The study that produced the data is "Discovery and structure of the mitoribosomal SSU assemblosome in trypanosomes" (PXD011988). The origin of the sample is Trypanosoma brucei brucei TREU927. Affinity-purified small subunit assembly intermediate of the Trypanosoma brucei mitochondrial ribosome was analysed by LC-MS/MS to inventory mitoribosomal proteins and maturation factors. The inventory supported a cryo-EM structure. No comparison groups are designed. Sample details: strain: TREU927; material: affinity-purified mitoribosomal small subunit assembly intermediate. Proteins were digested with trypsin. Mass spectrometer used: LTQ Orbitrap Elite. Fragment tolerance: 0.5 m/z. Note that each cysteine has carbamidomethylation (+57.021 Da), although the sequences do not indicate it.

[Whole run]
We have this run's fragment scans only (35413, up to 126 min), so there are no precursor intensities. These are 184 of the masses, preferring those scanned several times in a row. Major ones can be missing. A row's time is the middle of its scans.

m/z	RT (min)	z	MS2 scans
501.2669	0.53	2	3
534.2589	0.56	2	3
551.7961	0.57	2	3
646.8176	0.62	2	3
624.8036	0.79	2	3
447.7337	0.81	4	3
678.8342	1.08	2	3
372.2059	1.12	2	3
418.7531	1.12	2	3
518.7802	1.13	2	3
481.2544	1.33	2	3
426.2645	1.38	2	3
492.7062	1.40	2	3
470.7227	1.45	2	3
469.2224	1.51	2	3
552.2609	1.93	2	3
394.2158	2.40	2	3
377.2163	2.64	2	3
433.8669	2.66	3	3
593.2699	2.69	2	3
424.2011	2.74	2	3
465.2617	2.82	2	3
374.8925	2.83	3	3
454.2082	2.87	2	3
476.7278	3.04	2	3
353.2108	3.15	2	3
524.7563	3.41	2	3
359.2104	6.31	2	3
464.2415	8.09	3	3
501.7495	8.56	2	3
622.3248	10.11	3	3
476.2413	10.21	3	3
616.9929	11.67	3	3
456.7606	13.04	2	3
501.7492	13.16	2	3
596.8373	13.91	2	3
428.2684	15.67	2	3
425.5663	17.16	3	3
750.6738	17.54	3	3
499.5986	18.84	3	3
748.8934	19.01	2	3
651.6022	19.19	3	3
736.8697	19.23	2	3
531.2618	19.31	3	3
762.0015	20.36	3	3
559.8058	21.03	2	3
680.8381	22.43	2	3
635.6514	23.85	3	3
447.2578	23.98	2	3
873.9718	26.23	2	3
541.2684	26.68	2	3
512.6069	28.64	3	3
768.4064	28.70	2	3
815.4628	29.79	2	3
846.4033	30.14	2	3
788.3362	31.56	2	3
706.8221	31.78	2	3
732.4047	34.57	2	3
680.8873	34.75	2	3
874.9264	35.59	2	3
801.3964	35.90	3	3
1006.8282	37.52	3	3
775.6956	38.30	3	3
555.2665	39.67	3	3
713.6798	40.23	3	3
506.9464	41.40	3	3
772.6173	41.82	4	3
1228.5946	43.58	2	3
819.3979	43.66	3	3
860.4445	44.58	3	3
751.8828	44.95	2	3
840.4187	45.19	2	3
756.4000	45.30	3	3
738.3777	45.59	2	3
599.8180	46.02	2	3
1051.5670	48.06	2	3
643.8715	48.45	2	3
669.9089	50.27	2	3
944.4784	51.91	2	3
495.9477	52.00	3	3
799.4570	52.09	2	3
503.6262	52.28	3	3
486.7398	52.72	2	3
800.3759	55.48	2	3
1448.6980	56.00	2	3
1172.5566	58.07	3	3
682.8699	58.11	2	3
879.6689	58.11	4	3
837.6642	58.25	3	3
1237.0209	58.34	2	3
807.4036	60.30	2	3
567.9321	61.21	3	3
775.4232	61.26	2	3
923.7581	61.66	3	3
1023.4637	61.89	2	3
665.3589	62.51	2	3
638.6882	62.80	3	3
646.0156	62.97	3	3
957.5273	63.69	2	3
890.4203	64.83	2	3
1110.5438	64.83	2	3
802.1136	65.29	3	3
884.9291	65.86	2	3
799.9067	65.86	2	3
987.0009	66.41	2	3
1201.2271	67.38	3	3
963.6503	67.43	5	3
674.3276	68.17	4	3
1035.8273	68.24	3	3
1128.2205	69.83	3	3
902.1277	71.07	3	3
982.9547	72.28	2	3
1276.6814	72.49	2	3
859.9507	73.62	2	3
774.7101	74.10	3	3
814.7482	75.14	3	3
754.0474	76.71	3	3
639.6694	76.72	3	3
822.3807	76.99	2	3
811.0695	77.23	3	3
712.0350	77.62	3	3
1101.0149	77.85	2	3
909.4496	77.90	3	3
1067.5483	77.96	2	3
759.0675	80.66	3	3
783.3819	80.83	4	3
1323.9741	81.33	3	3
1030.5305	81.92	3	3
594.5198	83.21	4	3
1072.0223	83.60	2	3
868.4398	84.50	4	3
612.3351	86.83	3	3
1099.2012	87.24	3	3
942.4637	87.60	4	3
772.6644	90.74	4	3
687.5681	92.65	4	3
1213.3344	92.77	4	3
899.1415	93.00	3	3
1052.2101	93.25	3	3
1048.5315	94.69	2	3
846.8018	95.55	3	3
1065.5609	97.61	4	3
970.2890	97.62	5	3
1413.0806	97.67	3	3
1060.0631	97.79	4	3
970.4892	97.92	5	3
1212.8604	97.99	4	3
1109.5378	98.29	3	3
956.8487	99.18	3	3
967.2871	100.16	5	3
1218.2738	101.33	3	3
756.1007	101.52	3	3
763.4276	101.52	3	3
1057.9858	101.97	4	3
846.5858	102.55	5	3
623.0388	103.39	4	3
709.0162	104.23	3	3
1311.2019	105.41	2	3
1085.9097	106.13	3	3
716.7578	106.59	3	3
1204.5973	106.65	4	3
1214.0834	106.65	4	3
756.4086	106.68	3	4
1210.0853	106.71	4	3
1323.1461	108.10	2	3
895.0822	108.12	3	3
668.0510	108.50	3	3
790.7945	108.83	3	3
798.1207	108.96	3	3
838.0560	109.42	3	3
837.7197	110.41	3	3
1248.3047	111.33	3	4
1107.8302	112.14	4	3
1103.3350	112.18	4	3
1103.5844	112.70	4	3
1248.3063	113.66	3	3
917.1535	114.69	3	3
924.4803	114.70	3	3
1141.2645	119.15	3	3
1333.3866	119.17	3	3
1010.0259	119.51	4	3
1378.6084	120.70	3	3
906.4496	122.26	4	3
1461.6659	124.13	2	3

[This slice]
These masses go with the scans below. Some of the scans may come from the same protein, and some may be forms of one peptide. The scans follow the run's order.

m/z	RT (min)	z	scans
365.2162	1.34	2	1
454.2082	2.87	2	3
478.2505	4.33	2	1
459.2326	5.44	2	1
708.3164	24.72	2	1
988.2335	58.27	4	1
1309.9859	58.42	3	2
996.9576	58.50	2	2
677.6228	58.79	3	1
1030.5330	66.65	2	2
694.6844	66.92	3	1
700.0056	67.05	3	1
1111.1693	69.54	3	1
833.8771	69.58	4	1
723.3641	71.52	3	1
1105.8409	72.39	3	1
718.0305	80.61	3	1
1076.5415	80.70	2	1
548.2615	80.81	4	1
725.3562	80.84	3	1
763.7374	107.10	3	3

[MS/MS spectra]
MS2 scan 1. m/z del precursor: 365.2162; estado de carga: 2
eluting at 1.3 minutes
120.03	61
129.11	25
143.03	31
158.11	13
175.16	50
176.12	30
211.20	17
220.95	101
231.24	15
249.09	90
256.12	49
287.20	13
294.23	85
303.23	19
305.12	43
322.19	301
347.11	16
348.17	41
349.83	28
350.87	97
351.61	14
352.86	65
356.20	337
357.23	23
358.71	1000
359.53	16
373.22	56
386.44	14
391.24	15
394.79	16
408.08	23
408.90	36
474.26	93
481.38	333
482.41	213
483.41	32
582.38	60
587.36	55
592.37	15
Annotation: b2+ 143.03, y1+ 175.16, b3+ 256.12, y5++ 294.23, p-H2O++ 356.20, y3+ 373.22, y4+ 474.26, y5+ 587.36
Putative peptide: AAITPTR (toss-up)

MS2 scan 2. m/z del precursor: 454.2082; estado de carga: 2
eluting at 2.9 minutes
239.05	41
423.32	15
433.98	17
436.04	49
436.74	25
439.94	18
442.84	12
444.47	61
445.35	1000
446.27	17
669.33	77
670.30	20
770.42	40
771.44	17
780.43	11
Annotation: b2+ 239.05, y3-NH3+ 436.04, p-H2O++ 445.35, y5+ 669.33, y5+ iso1 670.30, y6+ 770.42, y6+ iso1 771.44
Putative peptide: HTSEMFR (very likely)

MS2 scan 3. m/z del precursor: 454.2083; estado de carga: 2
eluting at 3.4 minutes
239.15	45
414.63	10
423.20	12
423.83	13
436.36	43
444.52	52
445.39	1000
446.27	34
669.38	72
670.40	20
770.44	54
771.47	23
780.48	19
Same precursor as scan 2. The peaks in common include that scan's b2+, y5+ and y6+.
Annotation: b2+ 239.15, y3-NH3+ 436.36, p-H2O++ 445.39, y5+ 669.38, y5+ iso1 670.40, y6+ 770.44, y6+ iso1 771.47
Putative peptide: HTSEMFR (very likely)

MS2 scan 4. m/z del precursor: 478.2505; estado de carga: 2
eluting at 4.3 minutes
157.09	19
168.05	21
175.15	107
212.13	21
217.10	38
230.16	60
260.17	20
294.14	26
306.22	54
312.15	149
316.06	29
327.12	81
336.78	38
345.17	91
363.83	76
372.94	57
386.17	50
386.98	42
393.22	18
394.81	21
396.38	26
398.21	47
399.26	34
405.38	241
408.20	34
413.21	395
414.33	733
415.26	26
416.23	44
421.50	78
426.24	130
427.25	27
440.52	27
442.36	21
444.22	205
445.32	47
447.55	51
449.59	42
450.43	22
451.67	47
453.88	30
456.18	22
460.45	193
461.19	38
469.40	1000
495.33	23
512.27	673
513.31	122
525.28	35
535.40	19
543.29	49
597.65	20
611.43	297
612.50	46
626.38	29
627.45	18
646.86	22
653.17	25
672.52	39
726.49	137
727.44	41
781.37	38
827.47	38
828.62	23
Annotation: y1-H2O+ 157.09, y1+ 175.15, b3-H2O+ 212.13, b3+ 230.16, y2-H2O+ 294.14, y5++ 306.22, y2+ 312.15, b4-H2O+ 327.12, b4+ 345.17, y7-H2O++ 405.38, y3+ 413.21, y7++ 414.33, a5+ 416.23, b5-H2O+ 426.24, b5-H2O+ iso1 427.25, b5+ 444.22, b5+ iso1 445.32, p-H2O++ 469.40, y4-NH3+ 495.33, y4+ 512.27, y4+ iso1 513.31, b6-H2O+ 525.28, b6+ 543.29, y5+ 611.43, y5+ iso1 612.50, b7-H2O+ 626.38, y6+ 726.49, y6+ iso1 727.44, b8+ 781.37, y7+ 827.47, y7+ iso1 828.62
Putative peptide: GATDVVTHR (near certain)

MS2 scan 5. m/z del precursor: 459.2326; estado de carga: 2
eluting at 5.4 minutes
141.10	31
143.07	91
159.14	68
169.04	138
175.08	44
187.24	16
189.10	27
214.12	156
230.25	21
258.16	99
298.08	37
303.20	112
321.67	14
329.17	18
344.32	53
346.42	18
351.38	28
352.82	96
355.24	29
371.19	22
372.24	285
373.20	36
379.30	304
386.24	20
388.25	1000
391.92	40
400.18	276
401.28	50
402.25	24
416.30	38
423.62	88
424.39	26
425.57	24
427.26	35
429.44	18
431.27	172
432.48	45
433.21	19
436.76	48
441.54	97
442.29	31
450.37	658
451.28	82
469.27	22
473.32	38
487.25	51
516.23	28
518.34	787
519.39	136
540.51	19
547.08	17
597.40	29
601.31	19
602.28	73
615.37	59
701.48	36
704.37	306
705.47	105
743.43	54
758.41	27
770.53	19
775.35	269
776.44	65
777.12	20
Annotation: b2+ 143.07, immonium W 159.14, y1+ 175.08, b3+ 214.12, y2+ 303.20, y5++ 352.82, a4+ 372.24, y6-H2O++ 379.30, y6++ 388.25, b4+ 400.18, b4+ iso1 401.28, y7++ 423.62, y3+ 431.27, p-H2O++ 450.37, b5-H2O+ 469.27, b5+ 487.25, y4+ 518.34, y4+ iso1 519.39, b6+ 615.37, y5+ 704.37, y5+ iso1 705.47, b7+ 743.43, y6-NH3+ 758.41, y6+ 775.35, y6+ iso1 776.44
Putative peptide: AAAWSQQR (near certain)

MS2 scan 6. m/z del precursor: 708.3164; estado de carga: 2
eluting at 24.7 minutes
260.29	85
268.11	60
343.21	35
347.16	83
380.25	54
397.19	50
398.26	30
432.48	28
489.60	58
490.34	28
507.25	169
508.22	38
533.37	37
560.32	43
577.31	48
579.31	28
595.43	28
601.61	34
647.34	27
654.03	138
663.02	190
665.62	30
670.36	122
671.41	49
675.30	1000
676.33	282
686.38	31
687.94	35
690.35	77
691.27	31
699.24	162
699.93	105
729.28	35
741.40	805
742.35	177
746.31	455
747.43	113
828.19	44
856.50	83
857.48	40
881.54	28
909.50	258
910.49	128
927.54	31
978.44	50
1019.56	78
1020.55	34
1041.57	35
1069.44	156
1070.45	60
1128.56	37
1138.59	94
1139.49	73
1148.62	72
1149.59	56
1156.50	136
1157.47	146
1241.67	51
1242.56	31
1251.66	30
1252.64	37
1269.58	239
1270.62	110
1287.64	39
Annotation: y2+ 260.29, b2+ 268.11, y3+ 347.16, b3-NH3+ 380.25, b3+ 397.19, y4-NH3+ 490.34, y4+ 507.25, y4+ iso1 508.22, b4+ 560.32, a5+ 647.34, y5+ 670.36, y5+ iso1 671.41, b5+ 675.30, b5+ iso1 676.33, p-H2O++ 699.24, b6-NH3+ 729.28, y6+ 741.40, y6+ iso1 742.35, b6+ 746.31, b6+ iso1 747.43, y7+ 856.50, y7+ iso1 857.48, b7+ 909.50, b7+ iso1 910.49, y8+ 1019.56, y8+ iso1 1020.55, b8+ 1069.44, b8+ iso1 1070.45, a9+ 1128.56, b9-H2O+ 1138.59, y9+ 1148.62, y9+ iso1 1149.59, b9+ 1156.50, b10-H2O+ 1251.66, b10-NH3+ 1252.64, b10+ 1269.58, b10+ iso1 1270.62, y10-NH3+ 1287.64
Putative peptide: [Gln->pyro-Glu]-QREYDAYCSLK (near certain)

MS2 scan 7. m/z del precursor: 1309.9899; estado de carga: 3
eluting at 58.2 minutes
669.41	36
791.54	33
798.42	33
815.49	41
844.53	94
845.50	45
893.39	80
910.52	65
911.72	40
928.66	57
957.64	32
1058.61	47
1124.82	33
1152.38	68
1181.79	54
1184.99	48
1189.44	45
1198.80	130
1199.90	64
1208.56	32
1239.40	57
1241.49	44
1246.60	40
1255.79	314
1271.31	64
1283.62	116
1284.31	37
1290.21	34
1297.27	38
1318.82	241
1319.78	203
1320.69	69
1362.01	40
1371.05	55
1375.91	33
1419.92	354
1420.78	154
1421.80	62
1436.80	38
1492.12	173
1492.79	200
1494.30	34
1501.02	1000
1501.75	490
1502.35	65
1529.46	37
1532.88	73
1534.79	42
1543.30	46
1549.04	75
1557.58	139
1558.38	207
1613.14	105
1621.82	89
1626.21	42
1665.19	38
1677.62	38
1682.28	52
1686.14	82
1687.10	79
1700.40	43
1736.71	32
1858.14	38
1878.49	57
Annotation: b6-H2O+ 669.41, b7-NH3+ 798.42, b7+ 815.49, y9+ 844.53, y9+ iso1 845.50, b8-H2O+ 910.52, b8+ 928.66, y10+ 957.64, y11+ 1058.61, y22++ 1152.38, b21++ 1198.80, y24++ 1271.31, b11-NH3+ 1283.62, y13+ 1318.82, y13+ iso1 1319.78, y14+ 1419.92, y14+ iso1 1420.78, y28-H2O++ or y28-NH3++ 1492.12, y28++ 1501.02, y15+ 1532.88, y29++ 1557.58, y31++ 1686.14
Putative peptide: TLTEIEQLPFQSTHNTSDESHITPYTLGSVAAGVQR (very likely)

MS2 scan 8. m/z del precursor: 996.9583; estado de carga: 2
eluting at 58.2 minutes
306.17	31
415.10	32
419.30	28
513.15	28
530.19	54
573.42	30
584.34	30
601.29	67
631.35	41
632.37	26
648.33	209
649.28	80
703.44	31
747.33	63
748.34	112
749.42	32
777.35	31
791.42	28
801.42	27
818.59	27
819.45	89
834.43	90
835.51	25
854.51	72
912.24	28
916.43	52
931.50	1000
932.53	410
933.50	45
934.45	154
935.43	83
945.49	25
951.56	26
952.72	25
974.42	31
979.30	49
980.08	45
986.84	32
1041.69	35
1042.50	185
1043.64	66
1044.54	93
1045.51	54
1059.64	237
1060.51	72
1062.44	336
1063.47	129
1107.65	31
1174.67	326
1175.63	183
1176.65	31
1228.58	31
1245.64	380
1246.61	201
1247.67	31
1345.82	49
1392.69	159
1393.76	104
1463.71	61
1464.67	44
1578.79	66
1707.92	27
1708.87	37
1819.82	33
Annotation: y2+ 306.17, b3+ 415.10, y3+ 419.30, b4+ 530.19, a5+ 573.42, b5+ 601.29, y5-NH3+ 631.35, y5+ 648.33, y5+ iso1 649.28, y6+ 747.33, b6+ 748.34, b6+ iso1 749.42, a7+ 791.42, b7-H2O+ 801.42, b7+ 819.45, y7+ 834.43, y7+ iso1 835.51, y15++ 854.51, b8-H2O+ 916.43, y8+ 931.50, y8+ iso1 932.53, b8+ 934.45, b8+ iso1 935.43, y9-H2O+ 1041.69, y9-NH3+ 1042.50, y9-NH3+ iso1 1043.64, b9-H2O+ 1044.54, y9+ 1059.64, y9+ iso1 1060.51, b9+ 1062.44, b9+ iso1 1063.47, y10+ 1174.67, y10+ iso1 1175.63, y11+ 1245.64, b11+ 1246.61, b11+ iso1 1247.67, y12+ 1392.69, y12+ iso1 1393.76, y13+ 1463.71, y13+ iso1 1464.67, y14+ 1578.79, y15+ 1707.92
Putative peptide: WVEDAFADQPSVNDIMR (near certain)

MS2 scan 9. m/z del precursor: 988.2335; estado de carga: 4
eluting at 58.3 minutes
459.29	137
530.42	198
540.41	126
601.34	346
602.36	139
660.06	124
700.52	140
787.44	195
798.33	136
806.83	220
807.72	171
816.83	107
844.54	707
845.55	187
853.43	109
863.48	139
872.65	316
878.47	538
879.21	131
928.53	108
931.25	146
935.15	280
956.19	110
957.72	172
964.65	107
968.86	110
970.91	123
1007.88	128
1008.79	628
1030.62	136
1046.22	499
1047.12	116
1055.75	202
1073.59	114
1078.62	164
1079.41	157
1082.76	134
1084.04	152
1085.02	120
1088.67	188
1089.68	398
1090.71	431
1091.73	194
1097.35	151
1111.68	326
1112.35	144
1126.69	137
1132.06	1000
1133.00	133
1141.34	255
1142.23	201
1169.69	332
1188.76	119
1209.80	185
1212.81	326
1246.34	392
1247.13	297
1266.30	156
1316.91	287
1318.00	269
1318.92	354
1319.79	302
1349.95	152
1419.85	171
Relative to scan 7, the neutral mass is about 21.96 Da heavier. Recurring here: that scan's b8+, y9+, y10+, y13+ and y14+. Moved by the same mass, divided by the ion's charge: that scan's b21++ to 1209.80.
Annotation: y4+ 459.29, y5+ 530.42, b5-H2O+ 540.41, y6+ 601.34, y6+ iso1 602.36, y13++ 660.06, y7+ 700.52, y8+ 787.44, y9+ 844.54, y9+ iso1 845.55, y17++ 879.21, b8+ 928.53, y10+ 957.72, b17++ 964.65, y29+++ 1046.22, y20++ 1055.75, b19-H2O++ or y30+++ 1088.67, b20++ or b31+++ 1141.34, y32+++ 1169.69, b21++ 1209.80, y34+++ 1246.34, b22++ 1266.30, b23++ or y25-H2O++ 1316.91, y13+ 1318.92, y13+ iso1 1319.79, y14+ 1419.85
Putative peptide: TLTEIEQLPFQSTHNTSDESHITPYTLGSVAAGVQR and a sodium ion in place of a proton (+21.982 Da), position not fixed by the fragments (very likely)

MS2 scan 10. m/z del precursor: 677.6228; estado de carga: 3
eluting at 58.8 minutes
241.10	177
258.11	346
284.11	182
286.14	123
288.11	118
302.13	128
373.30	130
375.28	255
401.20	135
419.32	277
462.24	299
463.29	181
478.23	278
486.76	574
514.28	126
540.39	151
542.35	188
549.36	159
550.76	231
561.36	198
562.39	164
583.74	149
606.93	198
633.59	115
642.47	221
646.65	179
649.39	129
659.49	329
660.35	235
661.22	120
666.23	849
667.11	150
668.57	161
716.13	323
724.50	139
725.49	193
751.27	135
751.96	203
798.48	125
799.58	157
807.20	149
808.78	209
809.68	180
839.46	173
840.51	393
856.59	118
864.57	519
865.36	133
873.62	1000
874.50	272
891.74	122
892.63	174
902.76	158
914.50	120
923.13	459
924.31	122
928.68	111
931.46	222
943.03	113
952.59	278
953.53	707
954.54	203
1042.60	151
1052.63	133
Relative to scan 8, this peptide measures about 37.94 Da heavier. Shared peaks include that scan's y3+ and y8+. Moved by the same mass, divided by the ion's charge: scan 8's y15++ to 873.62.
Annotation: a2+ 258.11, b2+ 286.14, y2-H2O+ 288.11, y3+ 419.32, b8++ 486.76, b9++ 550.76, y10++ 606.93, y11++ 642.47, y12++ 716.13, y13++ 751.27, y14++ 808.78, y15-H2O++ 864.57, y15++ 873.62, y16++ 923.13, y8+ 931.46
Putative peptide: WVEDAFADQPSVNDIMR with a calcium ion in place of two protons (+37.947 Da) (unlocalised) (very likely)

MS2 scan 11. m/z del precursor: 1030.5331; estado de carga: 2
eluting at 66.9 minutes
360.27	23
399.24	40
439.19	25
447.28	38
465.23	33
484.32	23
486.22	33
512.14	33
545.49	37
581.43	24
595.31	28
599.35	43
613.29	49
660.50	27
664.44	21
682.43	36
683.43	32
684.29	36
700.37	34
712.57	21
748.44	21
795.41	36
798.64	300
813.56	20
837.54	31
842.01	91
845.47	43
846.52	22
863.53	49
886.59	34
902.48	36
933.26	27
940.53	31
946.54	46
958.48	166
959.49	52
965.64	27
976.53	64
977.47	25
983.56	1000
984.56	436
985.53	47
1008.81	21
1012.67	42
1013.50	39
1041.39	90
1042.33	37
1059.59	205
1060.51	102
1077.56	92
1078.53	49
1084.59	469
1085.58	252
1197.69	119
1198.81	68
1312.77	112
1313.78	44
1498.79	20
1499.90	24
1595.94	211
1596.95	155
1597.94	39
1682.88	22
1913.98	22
Annotation: b3-H2O+ 360.27, b4-H2O+ 447.28, b4+ 465.23, y5+ 545.49, y11++ 599.35, y6+ 660.50, b6+ 748.44, y14++ 798.64, y15++ 842.01, b7-H2O+ 845.47, b7-H2O+ iso1 846.52, b7+ 863.53, y8+ 886.59, b8-H2O+ 958.48, y9-H2O+ 965.64, b8+ 976.53, b8+ iso1 977.47, y9+ 983.56, y9+ iso1 984.56, b9-H2O+ 1059.59, b9-H2O+ iso1 1060.51, b9+ 1077.56, b9+ iso1 1078.53, y10+ 1084.59, y10+ iso1 1085.58, y11+ 1197.69, y11+ iso1 1198.81, y12+ 1312.77, y12+ iso1 1313.78, y13+ 1498.79, y14+ 1595.94, y14+ iso1 1596.95, y15+ 1682.88, b17+ 1913.98
Putative peptide: YTLSPWDITPPEDSVVLK (near certain)

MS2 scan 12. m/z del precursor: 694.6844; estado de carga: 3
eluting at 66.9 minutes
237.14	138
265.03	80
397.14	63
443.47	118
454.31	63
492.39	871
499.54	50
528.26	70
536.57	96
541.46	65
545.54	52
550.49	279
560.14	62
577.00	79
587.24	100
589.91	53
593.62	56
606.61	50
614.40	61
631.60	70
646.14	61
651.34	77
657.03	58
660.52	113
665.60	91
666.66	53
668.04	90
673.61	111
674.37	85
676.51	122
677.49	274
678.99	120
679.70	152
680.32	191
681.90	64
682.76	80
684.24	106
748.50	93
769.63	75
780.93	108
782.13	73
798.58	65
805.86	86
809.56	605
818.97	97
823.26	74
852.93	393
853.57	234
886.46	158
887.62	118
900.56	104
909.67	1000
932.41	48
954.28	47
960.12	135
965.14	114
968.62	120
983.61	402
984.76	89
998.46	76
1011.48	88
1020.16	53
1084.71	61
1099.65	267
Compared with scan 11, the neutral mass is about 21.98 Da heavier. Shared peaks include scan 11's b6+, y5+, y6+, y8+, y9+ and y10+. Shifted by that mass, divided by the ion's charge: scan 11's b8+ to 998.46, b9+ to 1099.65, y14++ to 809.56, y15++ to 852.93.
Annotation: a2+ 237.14, b2+ 265.03, y9++ 492.39, b9-H2O++ 541.46, y5+ 545.54, b9++ 550.49, b10-H2O++ 589.91, y6+ 660.52, y12++ 668.04, b6+ 748.50, b13++ 769.63, y14++ 809.56, y15++ 852.93, y8+ 886.46, y16-H2O++ 900.56, y16++ 909.67, y17++ 960.12, b17++ 968.62, y9+ 983.61, y9+ iso1 984.76, b8+ 998.46, y10+ 1084.71, b9+ 1099.65
Putative peptide: YTLSPWDITPPEDSVVLK, carrying a sodium ion in place of a proton (+21.982 Da) at an undetermined site (very likely)

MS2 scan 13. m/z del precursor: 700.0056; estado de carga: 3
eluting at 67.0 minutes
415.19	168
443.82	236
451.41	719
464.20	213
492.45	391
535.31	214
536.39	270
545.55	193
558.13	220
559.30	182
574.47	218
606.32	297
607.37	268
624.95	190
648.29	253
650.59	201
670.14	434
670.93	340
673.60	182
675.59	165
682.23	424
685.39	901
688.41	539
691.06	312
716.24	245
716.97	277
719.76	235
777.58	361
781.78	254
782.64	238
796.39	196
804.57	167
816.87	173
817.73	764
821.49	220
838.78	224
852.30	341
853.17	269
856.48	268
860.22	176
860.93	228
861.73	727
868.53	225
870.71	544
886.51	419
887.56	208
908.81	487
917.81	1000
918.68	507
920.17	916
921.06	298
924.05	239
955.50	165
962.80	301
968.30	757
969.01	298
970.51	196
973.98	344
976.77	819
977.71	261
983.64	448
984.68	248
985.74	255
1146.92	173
Annotation: y8++ 443.82, y9++ 492.45, y5+ 545.55, b12++ 719.76, b13++ 777.58, y14++ 817.73, y15++ 860.93, y8-H2O+ 868.53, b15++ 870.71, y8+ 886.51, y8+ iso1 887.56, y16++ 917.81, b16++ 920.17, y17++ 968.30, b17++ 976.77, y9+ 983.64, y9+ iso1 984.68
Putative peptide: YTLSPWDITPPEDSVVLK, carrying a calcium ion in place of two protons (+37.947 Da) at an undetermined site (toss-up)

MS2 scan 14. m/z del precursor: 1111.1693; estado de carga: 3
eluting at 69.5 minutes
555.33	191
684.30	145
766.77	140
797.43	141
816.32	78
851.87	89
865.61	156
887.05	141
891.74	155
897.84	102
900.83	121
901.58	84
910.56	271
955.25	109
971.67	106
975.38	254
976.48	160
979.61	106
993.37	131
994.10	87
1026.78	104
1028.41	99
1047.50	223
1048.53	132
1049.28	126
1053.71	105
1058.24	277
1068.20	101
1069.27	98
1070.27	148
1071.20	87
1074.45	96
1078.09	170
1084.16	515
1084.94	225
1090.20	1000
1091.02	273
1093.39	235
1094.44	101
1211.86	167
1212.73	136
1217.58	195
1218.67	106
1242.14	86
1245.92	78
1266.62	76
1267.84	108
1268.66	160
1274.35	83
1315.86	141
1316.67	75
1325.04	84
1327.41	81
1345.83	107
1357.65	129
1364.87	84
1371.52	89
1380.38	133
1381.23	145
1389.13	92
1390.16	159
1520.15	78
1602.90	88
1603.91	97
Annotation: y4+ 555.33, y5+ 684.30, y6+ 797.43, b14++ 865.61, y15++ 887.05, b15++ 900.83, y7+ 910.56, b16++ 994.10, b8-H2O+ 1028.41, y8+ 1047.50, y8+ iso1 1048.53, b17++ 1058.24, y18++ 1070.27, b20++ or y20++ 1211.86, y10+ 1217.58, y10+ iso1 1218.67, y22++ 1327.41, y11+ 1345.83, b23++ 1389.13, b25++ 1520.15, y13+ 1602.90, y13+ iso1 1603.91
Putative peptide: EWFDTTEHM[Oxidation]HNDAVAWQLGHLLETCFK (near certain)

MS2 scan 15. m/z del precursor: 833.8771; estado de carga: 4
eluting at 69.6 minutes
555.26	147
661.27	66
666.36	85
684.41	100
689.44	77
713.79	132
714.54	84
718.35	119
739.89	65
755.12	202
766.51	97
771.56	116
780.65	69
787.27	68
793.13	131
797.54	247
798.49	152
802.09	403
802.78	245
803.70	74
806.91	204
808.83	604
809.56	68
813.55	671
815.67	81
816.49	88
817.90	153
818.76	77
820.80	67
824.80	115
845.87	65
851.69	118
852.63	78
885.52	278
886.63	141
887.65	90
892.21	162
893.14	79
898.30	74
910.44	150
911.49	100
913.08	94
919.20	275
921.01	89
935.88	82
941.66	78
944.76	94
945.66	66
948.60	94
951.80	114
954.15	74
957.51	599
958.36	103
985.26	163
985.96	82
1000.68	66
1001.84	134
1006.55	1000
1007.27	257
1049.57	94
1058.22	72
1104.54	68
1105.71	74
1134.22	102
Annotation: y4+ 555.26, b5-H2O+ 661.27, y5+ 684.41, y12++ 766.51, y6+ 797.54, y6+ iso1 798.49, y13++ 802.09, y20+++ 808.83, y14++ or y21+++ 851.69, y7+ 910.44, y7+ iso1 911.49, y16++ 944.76, y24+++ 957.51, y17++ 1001.84, y25+++ 1006.55, b17++ 1058.22, y9+ 1104.54
Putative peptide: EWFDTTEHM[Oxidation]HNDAVAWQLGHLLETCFK selected as M+1 (toss-up); or EWFDTTEHM[Oxidation]HN[Deamidated]DAVAWQLGHLLETCFK (long shot)

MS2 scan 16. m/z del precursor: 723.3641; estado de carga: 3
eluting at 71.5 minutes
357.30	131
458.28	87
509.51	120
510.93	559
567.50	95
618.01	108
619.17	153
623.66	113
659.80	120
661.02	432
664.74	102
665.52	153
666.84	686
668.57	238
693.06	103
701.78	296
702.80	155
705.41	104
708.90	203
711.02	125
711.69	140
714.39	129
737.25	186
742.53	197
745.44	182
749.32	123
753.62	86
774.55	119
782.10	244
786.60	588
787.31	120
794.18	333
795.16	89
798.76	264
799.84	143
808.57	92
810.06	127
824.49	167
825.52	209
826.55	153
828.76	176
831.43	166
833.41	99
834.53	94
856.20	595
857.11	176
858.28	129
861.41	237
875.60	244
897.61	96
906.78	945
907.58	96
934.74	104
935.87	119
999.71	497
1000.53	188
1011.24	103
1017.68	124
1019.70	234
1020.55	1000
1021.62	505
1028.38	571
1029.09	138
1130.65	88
Annotation: b3+ 357.30, b4+ 458.28, y8++ 510.93, y9++ 567.50, y10++ 618.01, b11++ 623.66, y16+++ 666.84, y11++ 668.57, y13++ 798.76, y6+ 808.57, b7+ 833.41, y14++ 856.20, y15++ 906.78, y16++ 999.71, y8+ 1020.55, y8+ iso1 1021.62, y17++ 1028.38
Putative peptide: LGWTDLFTTIPDM[Oxidation]TYHIK (near certain)

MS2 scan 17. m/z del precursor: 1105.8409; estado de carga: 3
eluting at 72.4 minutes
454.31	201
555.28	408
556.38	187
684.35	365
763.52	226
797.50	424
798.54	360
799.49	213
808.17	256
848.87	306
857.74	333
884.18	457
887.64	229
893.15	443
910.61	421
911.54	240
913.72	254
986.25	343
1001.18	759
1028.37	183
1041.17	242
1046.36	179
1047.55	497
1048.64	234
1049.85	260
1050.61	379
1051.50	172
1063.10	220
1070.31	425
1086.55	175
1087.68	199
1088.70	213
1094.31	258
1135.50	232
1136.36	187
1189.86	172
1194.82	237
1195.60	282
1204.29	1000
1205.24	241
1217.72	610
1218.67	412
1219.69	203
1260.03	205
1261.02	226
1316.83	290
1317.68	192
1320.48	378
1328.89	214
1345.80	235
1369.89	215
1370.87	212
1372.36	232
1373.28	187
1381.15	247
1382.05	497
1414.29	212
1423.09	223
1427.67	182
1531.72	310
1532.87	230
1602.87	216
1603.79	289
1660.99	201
Against scan 14, this peptide measures about 15.99 Da lighter. Shared peaks include scan 14's y5+, y6+, y7+, y8+, y10+, y11+, y13+ and y18++. Moved by the same mass, divided by the ion's charge: that scan's b14++ to 857.74, b15++ to 893.15, b16++ to 986.25, b17++ to 1049.85, b23++ to 1381.15.
Annotation: y3+ 454.31, y4+ 555.28, y4+ iso1 556.38, y5+ 684.35, y6+ 797.50, b13++ 808.17, b14++ 857.74, b15++ 893.15, y7+ 910.61, y7+ iso1 911.54, y23+++ 913.72, b16++ 986.25, y25+++ 1001.18, b8-H2O+ 1028.37, b17-H2O++ 1041.17, b8+ 1046.36, y8+ 1047.55, y8+ iso1 1048.64, b17++ 1049.85, y26+++ 1063.10, y18++ 1070.31, y9-H2O+ 1086.55, y20++ 1204.29, y10+ 1217.72, y10+ iso1 1218.67, b22++ 1316.83, y11+ 1345.80, y23++ 1369.89, b23-H2O++ 1372.36, b23++ 1381.15, y12+ 1531.72, y12+ iso1 1532.87, y13+ 1602.87
Putative peptide: EWFDTTEHMHNDAVAWQLGHLLETCFK (near certain)

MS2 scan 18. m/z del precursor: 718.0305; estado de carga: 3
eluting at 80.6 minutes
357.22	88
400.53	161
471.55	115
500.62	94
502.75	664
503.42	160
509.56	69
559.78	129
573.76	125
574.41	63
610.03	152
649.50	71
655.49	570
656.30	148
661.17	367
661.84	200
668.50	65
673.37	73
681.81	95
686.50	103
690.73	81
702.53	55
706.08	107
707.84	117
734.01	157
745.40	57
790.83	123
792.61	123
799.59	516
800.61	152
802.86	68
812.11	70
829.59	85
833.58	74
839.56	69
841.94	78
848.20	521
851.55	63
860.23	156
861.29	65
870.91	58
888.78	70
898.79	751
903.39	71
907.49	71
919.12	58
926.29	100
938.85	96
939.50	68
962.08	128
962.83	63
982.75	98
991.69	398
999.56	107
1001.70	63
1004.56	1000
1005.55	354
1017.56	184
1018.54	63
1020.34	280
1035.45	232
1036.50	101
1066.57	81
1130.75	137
Compared with scan 16, the neutral mass is about 16.00 Da lighter. Recurring here: that scan's b3+ and b7+. Shifted by that mass, divided by the ion's charge: that scan's y6+ to 792.61, y8+ to 1004.56, y8++ to 502.75, y10++ to 610.03, y13++ to 790.83.
Annotation: b3+ 357.22, y8++ 502.75, y9++ or y14-H2O+++ 559.78, y10++ 610.03, b6-H2O+ 668.50, b6+ 686.50, y12++ 734.01, y13++ 790.83, y6+ 792.61, b7+ 833.58, y14++ 848.20, y15++ 898.79, y7+ 907.49, y16++ 991.69, y8+ 1004.56, y8+ iso1 1005.55, b9-H2O+ 1017.56, b9-H2O+ iso1 1018.54, y17++ 1020.34, b9+ 1035.45, b9+ iso1 1036.50
Putative peptide: LGWTDLFTTIPDMTYHIK (near certain)

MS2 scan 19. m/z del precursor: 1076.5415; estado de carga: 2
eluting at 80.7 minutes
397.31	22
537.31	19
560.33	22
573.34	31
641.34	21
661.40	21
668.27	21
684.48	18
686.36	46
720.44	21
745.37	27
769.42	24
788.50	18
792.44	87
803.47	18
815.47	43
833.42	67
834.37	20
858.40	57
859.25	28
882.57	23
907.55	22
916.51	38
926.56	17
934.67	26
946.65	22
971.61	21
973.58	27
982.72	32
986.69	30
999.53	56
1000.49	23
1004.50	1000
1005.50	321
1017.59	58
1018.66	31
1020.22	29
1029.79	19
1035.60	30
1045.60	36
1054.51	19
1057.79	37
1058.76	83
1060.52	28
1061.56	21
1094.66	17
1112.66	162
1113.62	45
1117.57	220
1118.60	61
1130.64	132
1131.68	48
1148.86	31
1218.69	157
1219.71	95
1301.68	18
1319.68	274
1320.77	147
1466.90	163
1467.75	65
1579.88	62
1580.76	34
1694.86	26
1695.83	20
Same neutral mass as scan 18, in a different charge state and at about the same time. The peaks in common include that scan's b6+, b7+, b9+, y6+, y7+, y8+ and y17++.
Annotation: y3+ 397.31, y4+ 560.33, b5+ 573.34, y5+ 661.40, b6-H2O+ 668.27, b6+ 686.36, y6+ 792.44, b7-H2O+ 815.47, b7+ 833.42, b7+ iso1 834.37, y7+ 907.55, b8-H2O+ 916.51, y8+ 1004.50, y8+ iso1 1005.50, b9-H2O+ 1017.59, b9-H2O+ iso1 1018.66, y17++ 1020.22, b9+ 1035.60, y9+ 1117.57, y9+ iso1 1118.60, b10-H2O+ 1130.64, b10-H2O+ iso1 1131.68, y10+ 1218.69, y10+ iso1 1219.71, y11-H2O+ 1301.68, y11+ 1319.68, y11+ iso1 1320.77, y12+ 1466.90, y12+ iso1 1467.75, y13+ 1579.88, y13+ iso1 1580.76, y14+ 1694.86, y14+ iso1 1695.83
Putative peptide: LGWTDLFTTIPDMTYHIK (near certain)

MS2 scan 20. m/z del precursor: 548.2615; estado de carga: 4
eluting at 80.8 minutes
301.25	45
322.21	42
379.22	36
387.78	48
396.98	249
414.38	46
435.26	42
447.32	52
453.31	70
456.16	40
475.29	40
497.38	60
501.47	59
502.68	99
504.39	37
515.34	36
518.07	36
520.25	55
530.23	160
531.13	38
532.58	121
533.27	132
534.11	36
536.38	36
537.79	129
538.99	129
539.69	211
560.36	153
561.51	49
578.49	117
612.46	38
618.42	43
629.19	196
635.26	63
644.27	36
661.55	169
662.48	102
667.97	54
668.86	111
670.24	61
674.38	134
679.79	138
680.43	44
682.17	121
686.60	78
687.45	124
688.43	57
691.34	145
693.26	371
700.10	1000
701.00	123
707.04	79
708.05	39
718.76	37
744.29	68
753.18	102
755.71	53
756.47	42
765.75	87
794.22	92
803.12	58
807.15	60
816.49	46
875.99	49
Relative to scan 16, the neutral mass is about 21.95 Da heavier. Shifted by that mass, divided by the ion's charge: scan 16's y10++ to 629.19, y11++ to 679.79, y16+++ to 674.38.
Annotation: y4+ 560.36, y4+ iso1 561.51, y9++ or y14+++ 578.49, y10++ 629.19, y5+ 661.55, y16+++ 674.38, y11++ 679.79, y17+++ 693.26, b12++ 700.10, y12++ 753.18, b13++ 765.75
Putative peptide: LGWTDLFTTIPDMTYHIK + a calcium ion in place of two protons (+37.947 Da) (site open) (very likely)

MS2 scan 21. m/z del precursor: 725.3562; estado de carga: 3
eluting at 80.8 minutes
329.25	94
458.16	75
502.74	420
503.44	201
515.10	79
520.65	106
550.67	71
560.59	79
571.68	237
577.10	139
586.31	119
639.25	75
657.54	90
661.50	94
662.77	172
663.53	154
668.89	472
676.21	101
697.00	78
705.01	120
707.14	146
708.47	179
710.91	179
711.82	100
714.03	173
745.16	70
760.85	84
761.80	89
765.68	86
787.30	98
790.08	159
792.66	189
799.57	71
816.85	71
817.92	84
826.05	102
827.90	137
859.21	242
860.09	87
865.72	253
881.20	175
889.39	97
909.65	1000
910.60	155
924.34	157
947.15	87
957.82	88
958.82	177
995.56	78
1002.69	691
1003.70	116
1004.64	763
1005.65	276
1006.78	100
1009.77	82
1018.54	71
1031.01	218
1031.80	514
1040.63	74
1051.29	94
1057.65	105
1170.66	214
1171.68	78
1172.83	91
Relative to scan 18, this peptide measures about 21.98 Da heavier. Shared peaks include that scan's y6+, y8+ and y8++. Moved by the same mass, divided by the ion's charge: scan 18's b6+ to 708.47, b9+ to 1057.65, y14++ to 859.21, y15++ to 909.65, y16++ to 1002.69.
Annotation: a3+ 329.25, b4+ 458.16, y8++ 502.74, y4+ 560.59, y5+ 661.50, y16+++ 668.89, b6+ 708.47, y6+ 792.66, y14++ 859.21, b15++ or y7-H2O+ 889.39, y15++ 909.65, y16++ 1002.69, y8+ 1004.64, y8+ iso1 1005.65, y17++ 1031.01, b9+ 1057.65, b10+ 1170.66, b10+ iso1 1171.68
Putative peptide: LGWTDLFTTIPDMTYHIK with a sodium ion in place of a proton (+21.982 Da) (unlocalised) (very likely)

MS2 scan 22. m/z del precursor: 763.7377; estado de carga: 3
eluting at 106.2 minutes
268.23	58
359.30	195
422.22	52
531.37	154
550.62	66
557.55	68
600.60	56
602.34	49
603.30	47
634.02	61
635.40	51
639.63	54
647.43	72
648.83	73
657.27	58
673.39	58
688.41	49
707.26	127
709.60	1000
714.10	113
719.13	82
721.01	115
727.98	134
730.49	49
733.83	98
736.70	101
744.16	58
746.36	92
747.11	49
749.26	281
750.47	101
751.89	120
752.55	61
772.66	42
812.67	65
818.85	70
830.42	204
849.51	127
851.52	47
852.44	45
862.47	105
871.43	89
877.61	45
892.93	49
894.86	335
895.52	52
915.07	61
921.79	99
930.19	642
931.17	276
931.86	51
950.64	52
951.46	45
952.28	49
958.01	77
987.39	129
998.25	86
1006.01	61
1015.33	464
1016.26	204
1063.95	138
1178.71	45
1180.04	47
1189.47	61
Annotation: nothing assigned
Putative peptide: unknown

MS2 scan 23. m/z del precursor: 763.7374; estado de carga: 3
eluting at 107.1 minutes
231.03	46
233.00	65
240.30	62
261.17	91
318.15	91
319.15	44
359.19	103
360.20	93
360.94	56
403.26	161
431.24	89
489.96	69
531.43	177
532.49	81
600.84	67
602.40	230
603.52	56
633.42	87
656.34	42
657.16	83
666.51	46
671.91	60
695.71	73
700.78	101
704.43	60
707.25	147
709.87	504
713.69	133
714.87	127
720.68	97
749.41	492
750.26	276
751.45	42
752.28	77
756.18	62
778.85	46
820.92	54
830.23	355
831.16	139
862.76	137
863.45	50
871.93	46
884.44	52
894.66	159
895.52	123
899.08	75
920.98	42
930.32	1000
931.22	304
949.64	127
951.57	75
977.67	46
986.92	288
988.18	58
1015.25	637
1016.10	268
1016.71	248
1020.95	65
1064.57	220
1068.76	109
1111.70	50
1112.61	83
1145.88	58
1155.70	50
Annotation: nothing assigned
Putative peptide: not identified

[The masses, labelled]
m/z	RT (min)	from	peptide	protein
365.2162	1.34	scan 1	AAITPTR (uncertain)	Enoyl-CoA hydratase/isomerase domain-containing protein (Q383R4), if the peptide is right
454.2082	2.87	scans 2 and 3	HTSEMFR	Enoyl-CoA hydratase/isomerase domain-containing protein (Q383R4)
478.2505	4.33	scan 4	GATDVVTHR	Enoyl-CoA hydratase/isomerase domain-containing protein (Q383R4)
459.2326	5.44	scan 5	AAAWSQQR	Enoyl-CoA hydratase/isomerase domain-containing protein (Q383R4)
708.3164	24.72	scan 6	[Gln->pyro-Glu]-QREYDAYCSLK	Enoyl-CoA hydratase/isomerase domain-containing protein (Q383R4)
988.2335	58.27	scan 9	TLTEIEQLPFQSTHNTSDESHITPYTLGSVAAGVQR plus a sodium ion in place of a proton (+21.982 Da), site not determined	Enoyl-CoA hydratase/isomerase domain-containing protein (Q383R4)
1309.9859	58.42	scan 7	TLTEIEQLPFQSTHNTSDESHITPYTLGSVAAGVQR	Enoyl-CoA hydratase/isomerase domain-containing protein (Q383R4)
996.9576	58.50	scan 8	WVEDAFADQPSVNDIMR	Enoyl-CoA hydratase/isomerase domain-containing protein (Q383R4)
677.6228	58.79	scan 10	WVEDAFADQPSVNDIMR with a calcium ion in place of two protons (+37.947 Da) (unlocalised)	Enoyl-CoA hydratase/isomerase domain-containing protein (Q383R4)
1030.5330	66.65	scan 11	YTLSPWDITPPEDSVVLK	Enoyl-CoA hydratase/isomerase domain-containing protein (Q383R4)
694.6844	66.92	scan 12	YTLSPWDITPPEDSVVLK, carrying a sodium ion in place of a proton (+21.982 Da) at an undetermined site	Enoyl-CoA hydratase/isomerase domain-containing protein (Q383R4)
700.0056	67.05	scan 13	YTLSPWDITPPEDSVVLK and a calcium ion in place of two protons (+37.947 Da), position not fixed by the fragments (only a guess)	Enoyl-CoA hydratase/isomerase domain-containing protein (Q383R4), if the peptide is right
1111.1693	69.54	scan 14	EWFDTTEHM[Oxidation]HNDAVAWQLGHLLETCFK	Enoyl-CoA hydratase/isomerase domain-containing protein (Q383R4)
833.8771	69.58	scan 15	EWFDTTEHM[Oxidation]HNDAVAWQLGHLLETCFK selected as M+1 (only a guess)	Enoyl-CoA hydratase/isomerase domain-containing protein (Q383R4), if the peptide is right
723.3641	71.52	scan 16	LGWTDLFTTIPDM[Oxidation]TYHIK	Enoyl-CoA hydratase/isomerase domain-containing protein (Q383R4)
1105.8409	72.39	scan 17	EWFDTTEHMHNDAVAWQLGHLLETCFK	Enoyl-CoA hydratase/isomerase domain-containing protein (Q383R4)
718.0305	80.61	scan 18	LGWTDLFTTIPDMTYHIK	Enoyl-CoA hydratase/isomerase domain-containing protein (Q383R4)
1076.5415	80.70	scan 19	LGWTDLFTTIPDMTYHIK	Enoyl-CoA hydratase/isomerase domain-containing protein (Q383R4)
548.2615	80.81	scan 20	LGWTDLFTTIPDMTYHIK with a calcium ion in place of two protons (+37.947 Da) (unlocalised)	Enoyl-CoA hydratase/isomerase domain-containing protein (Q383R4)
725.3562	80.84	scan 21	LGWTDLFTTIPDMTYHIK plus a sodium ion in place of a proton (+21.982 Da), site not determined	Enoyl-CoA hydratase/isomerase domain-containing protein (Q383R4)
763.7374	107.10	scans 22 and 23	unknown	-

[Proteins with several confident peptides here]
- Scans 2, 3, 4, 5, 6, 7, 8, 9, 10, 11, 12, 14, 16, 17, 18, 19, 20 and 21: 9 peptides of Enoyl-CoA hydratase/isomerase domain-containing protein (Tb11.01.1910, Q383R4). These scans cover residues 486-530, 551-603, 611-635, 643-651 and 656-674 of its 1211 residues. Scans 1, 13 and 15 may belong here too.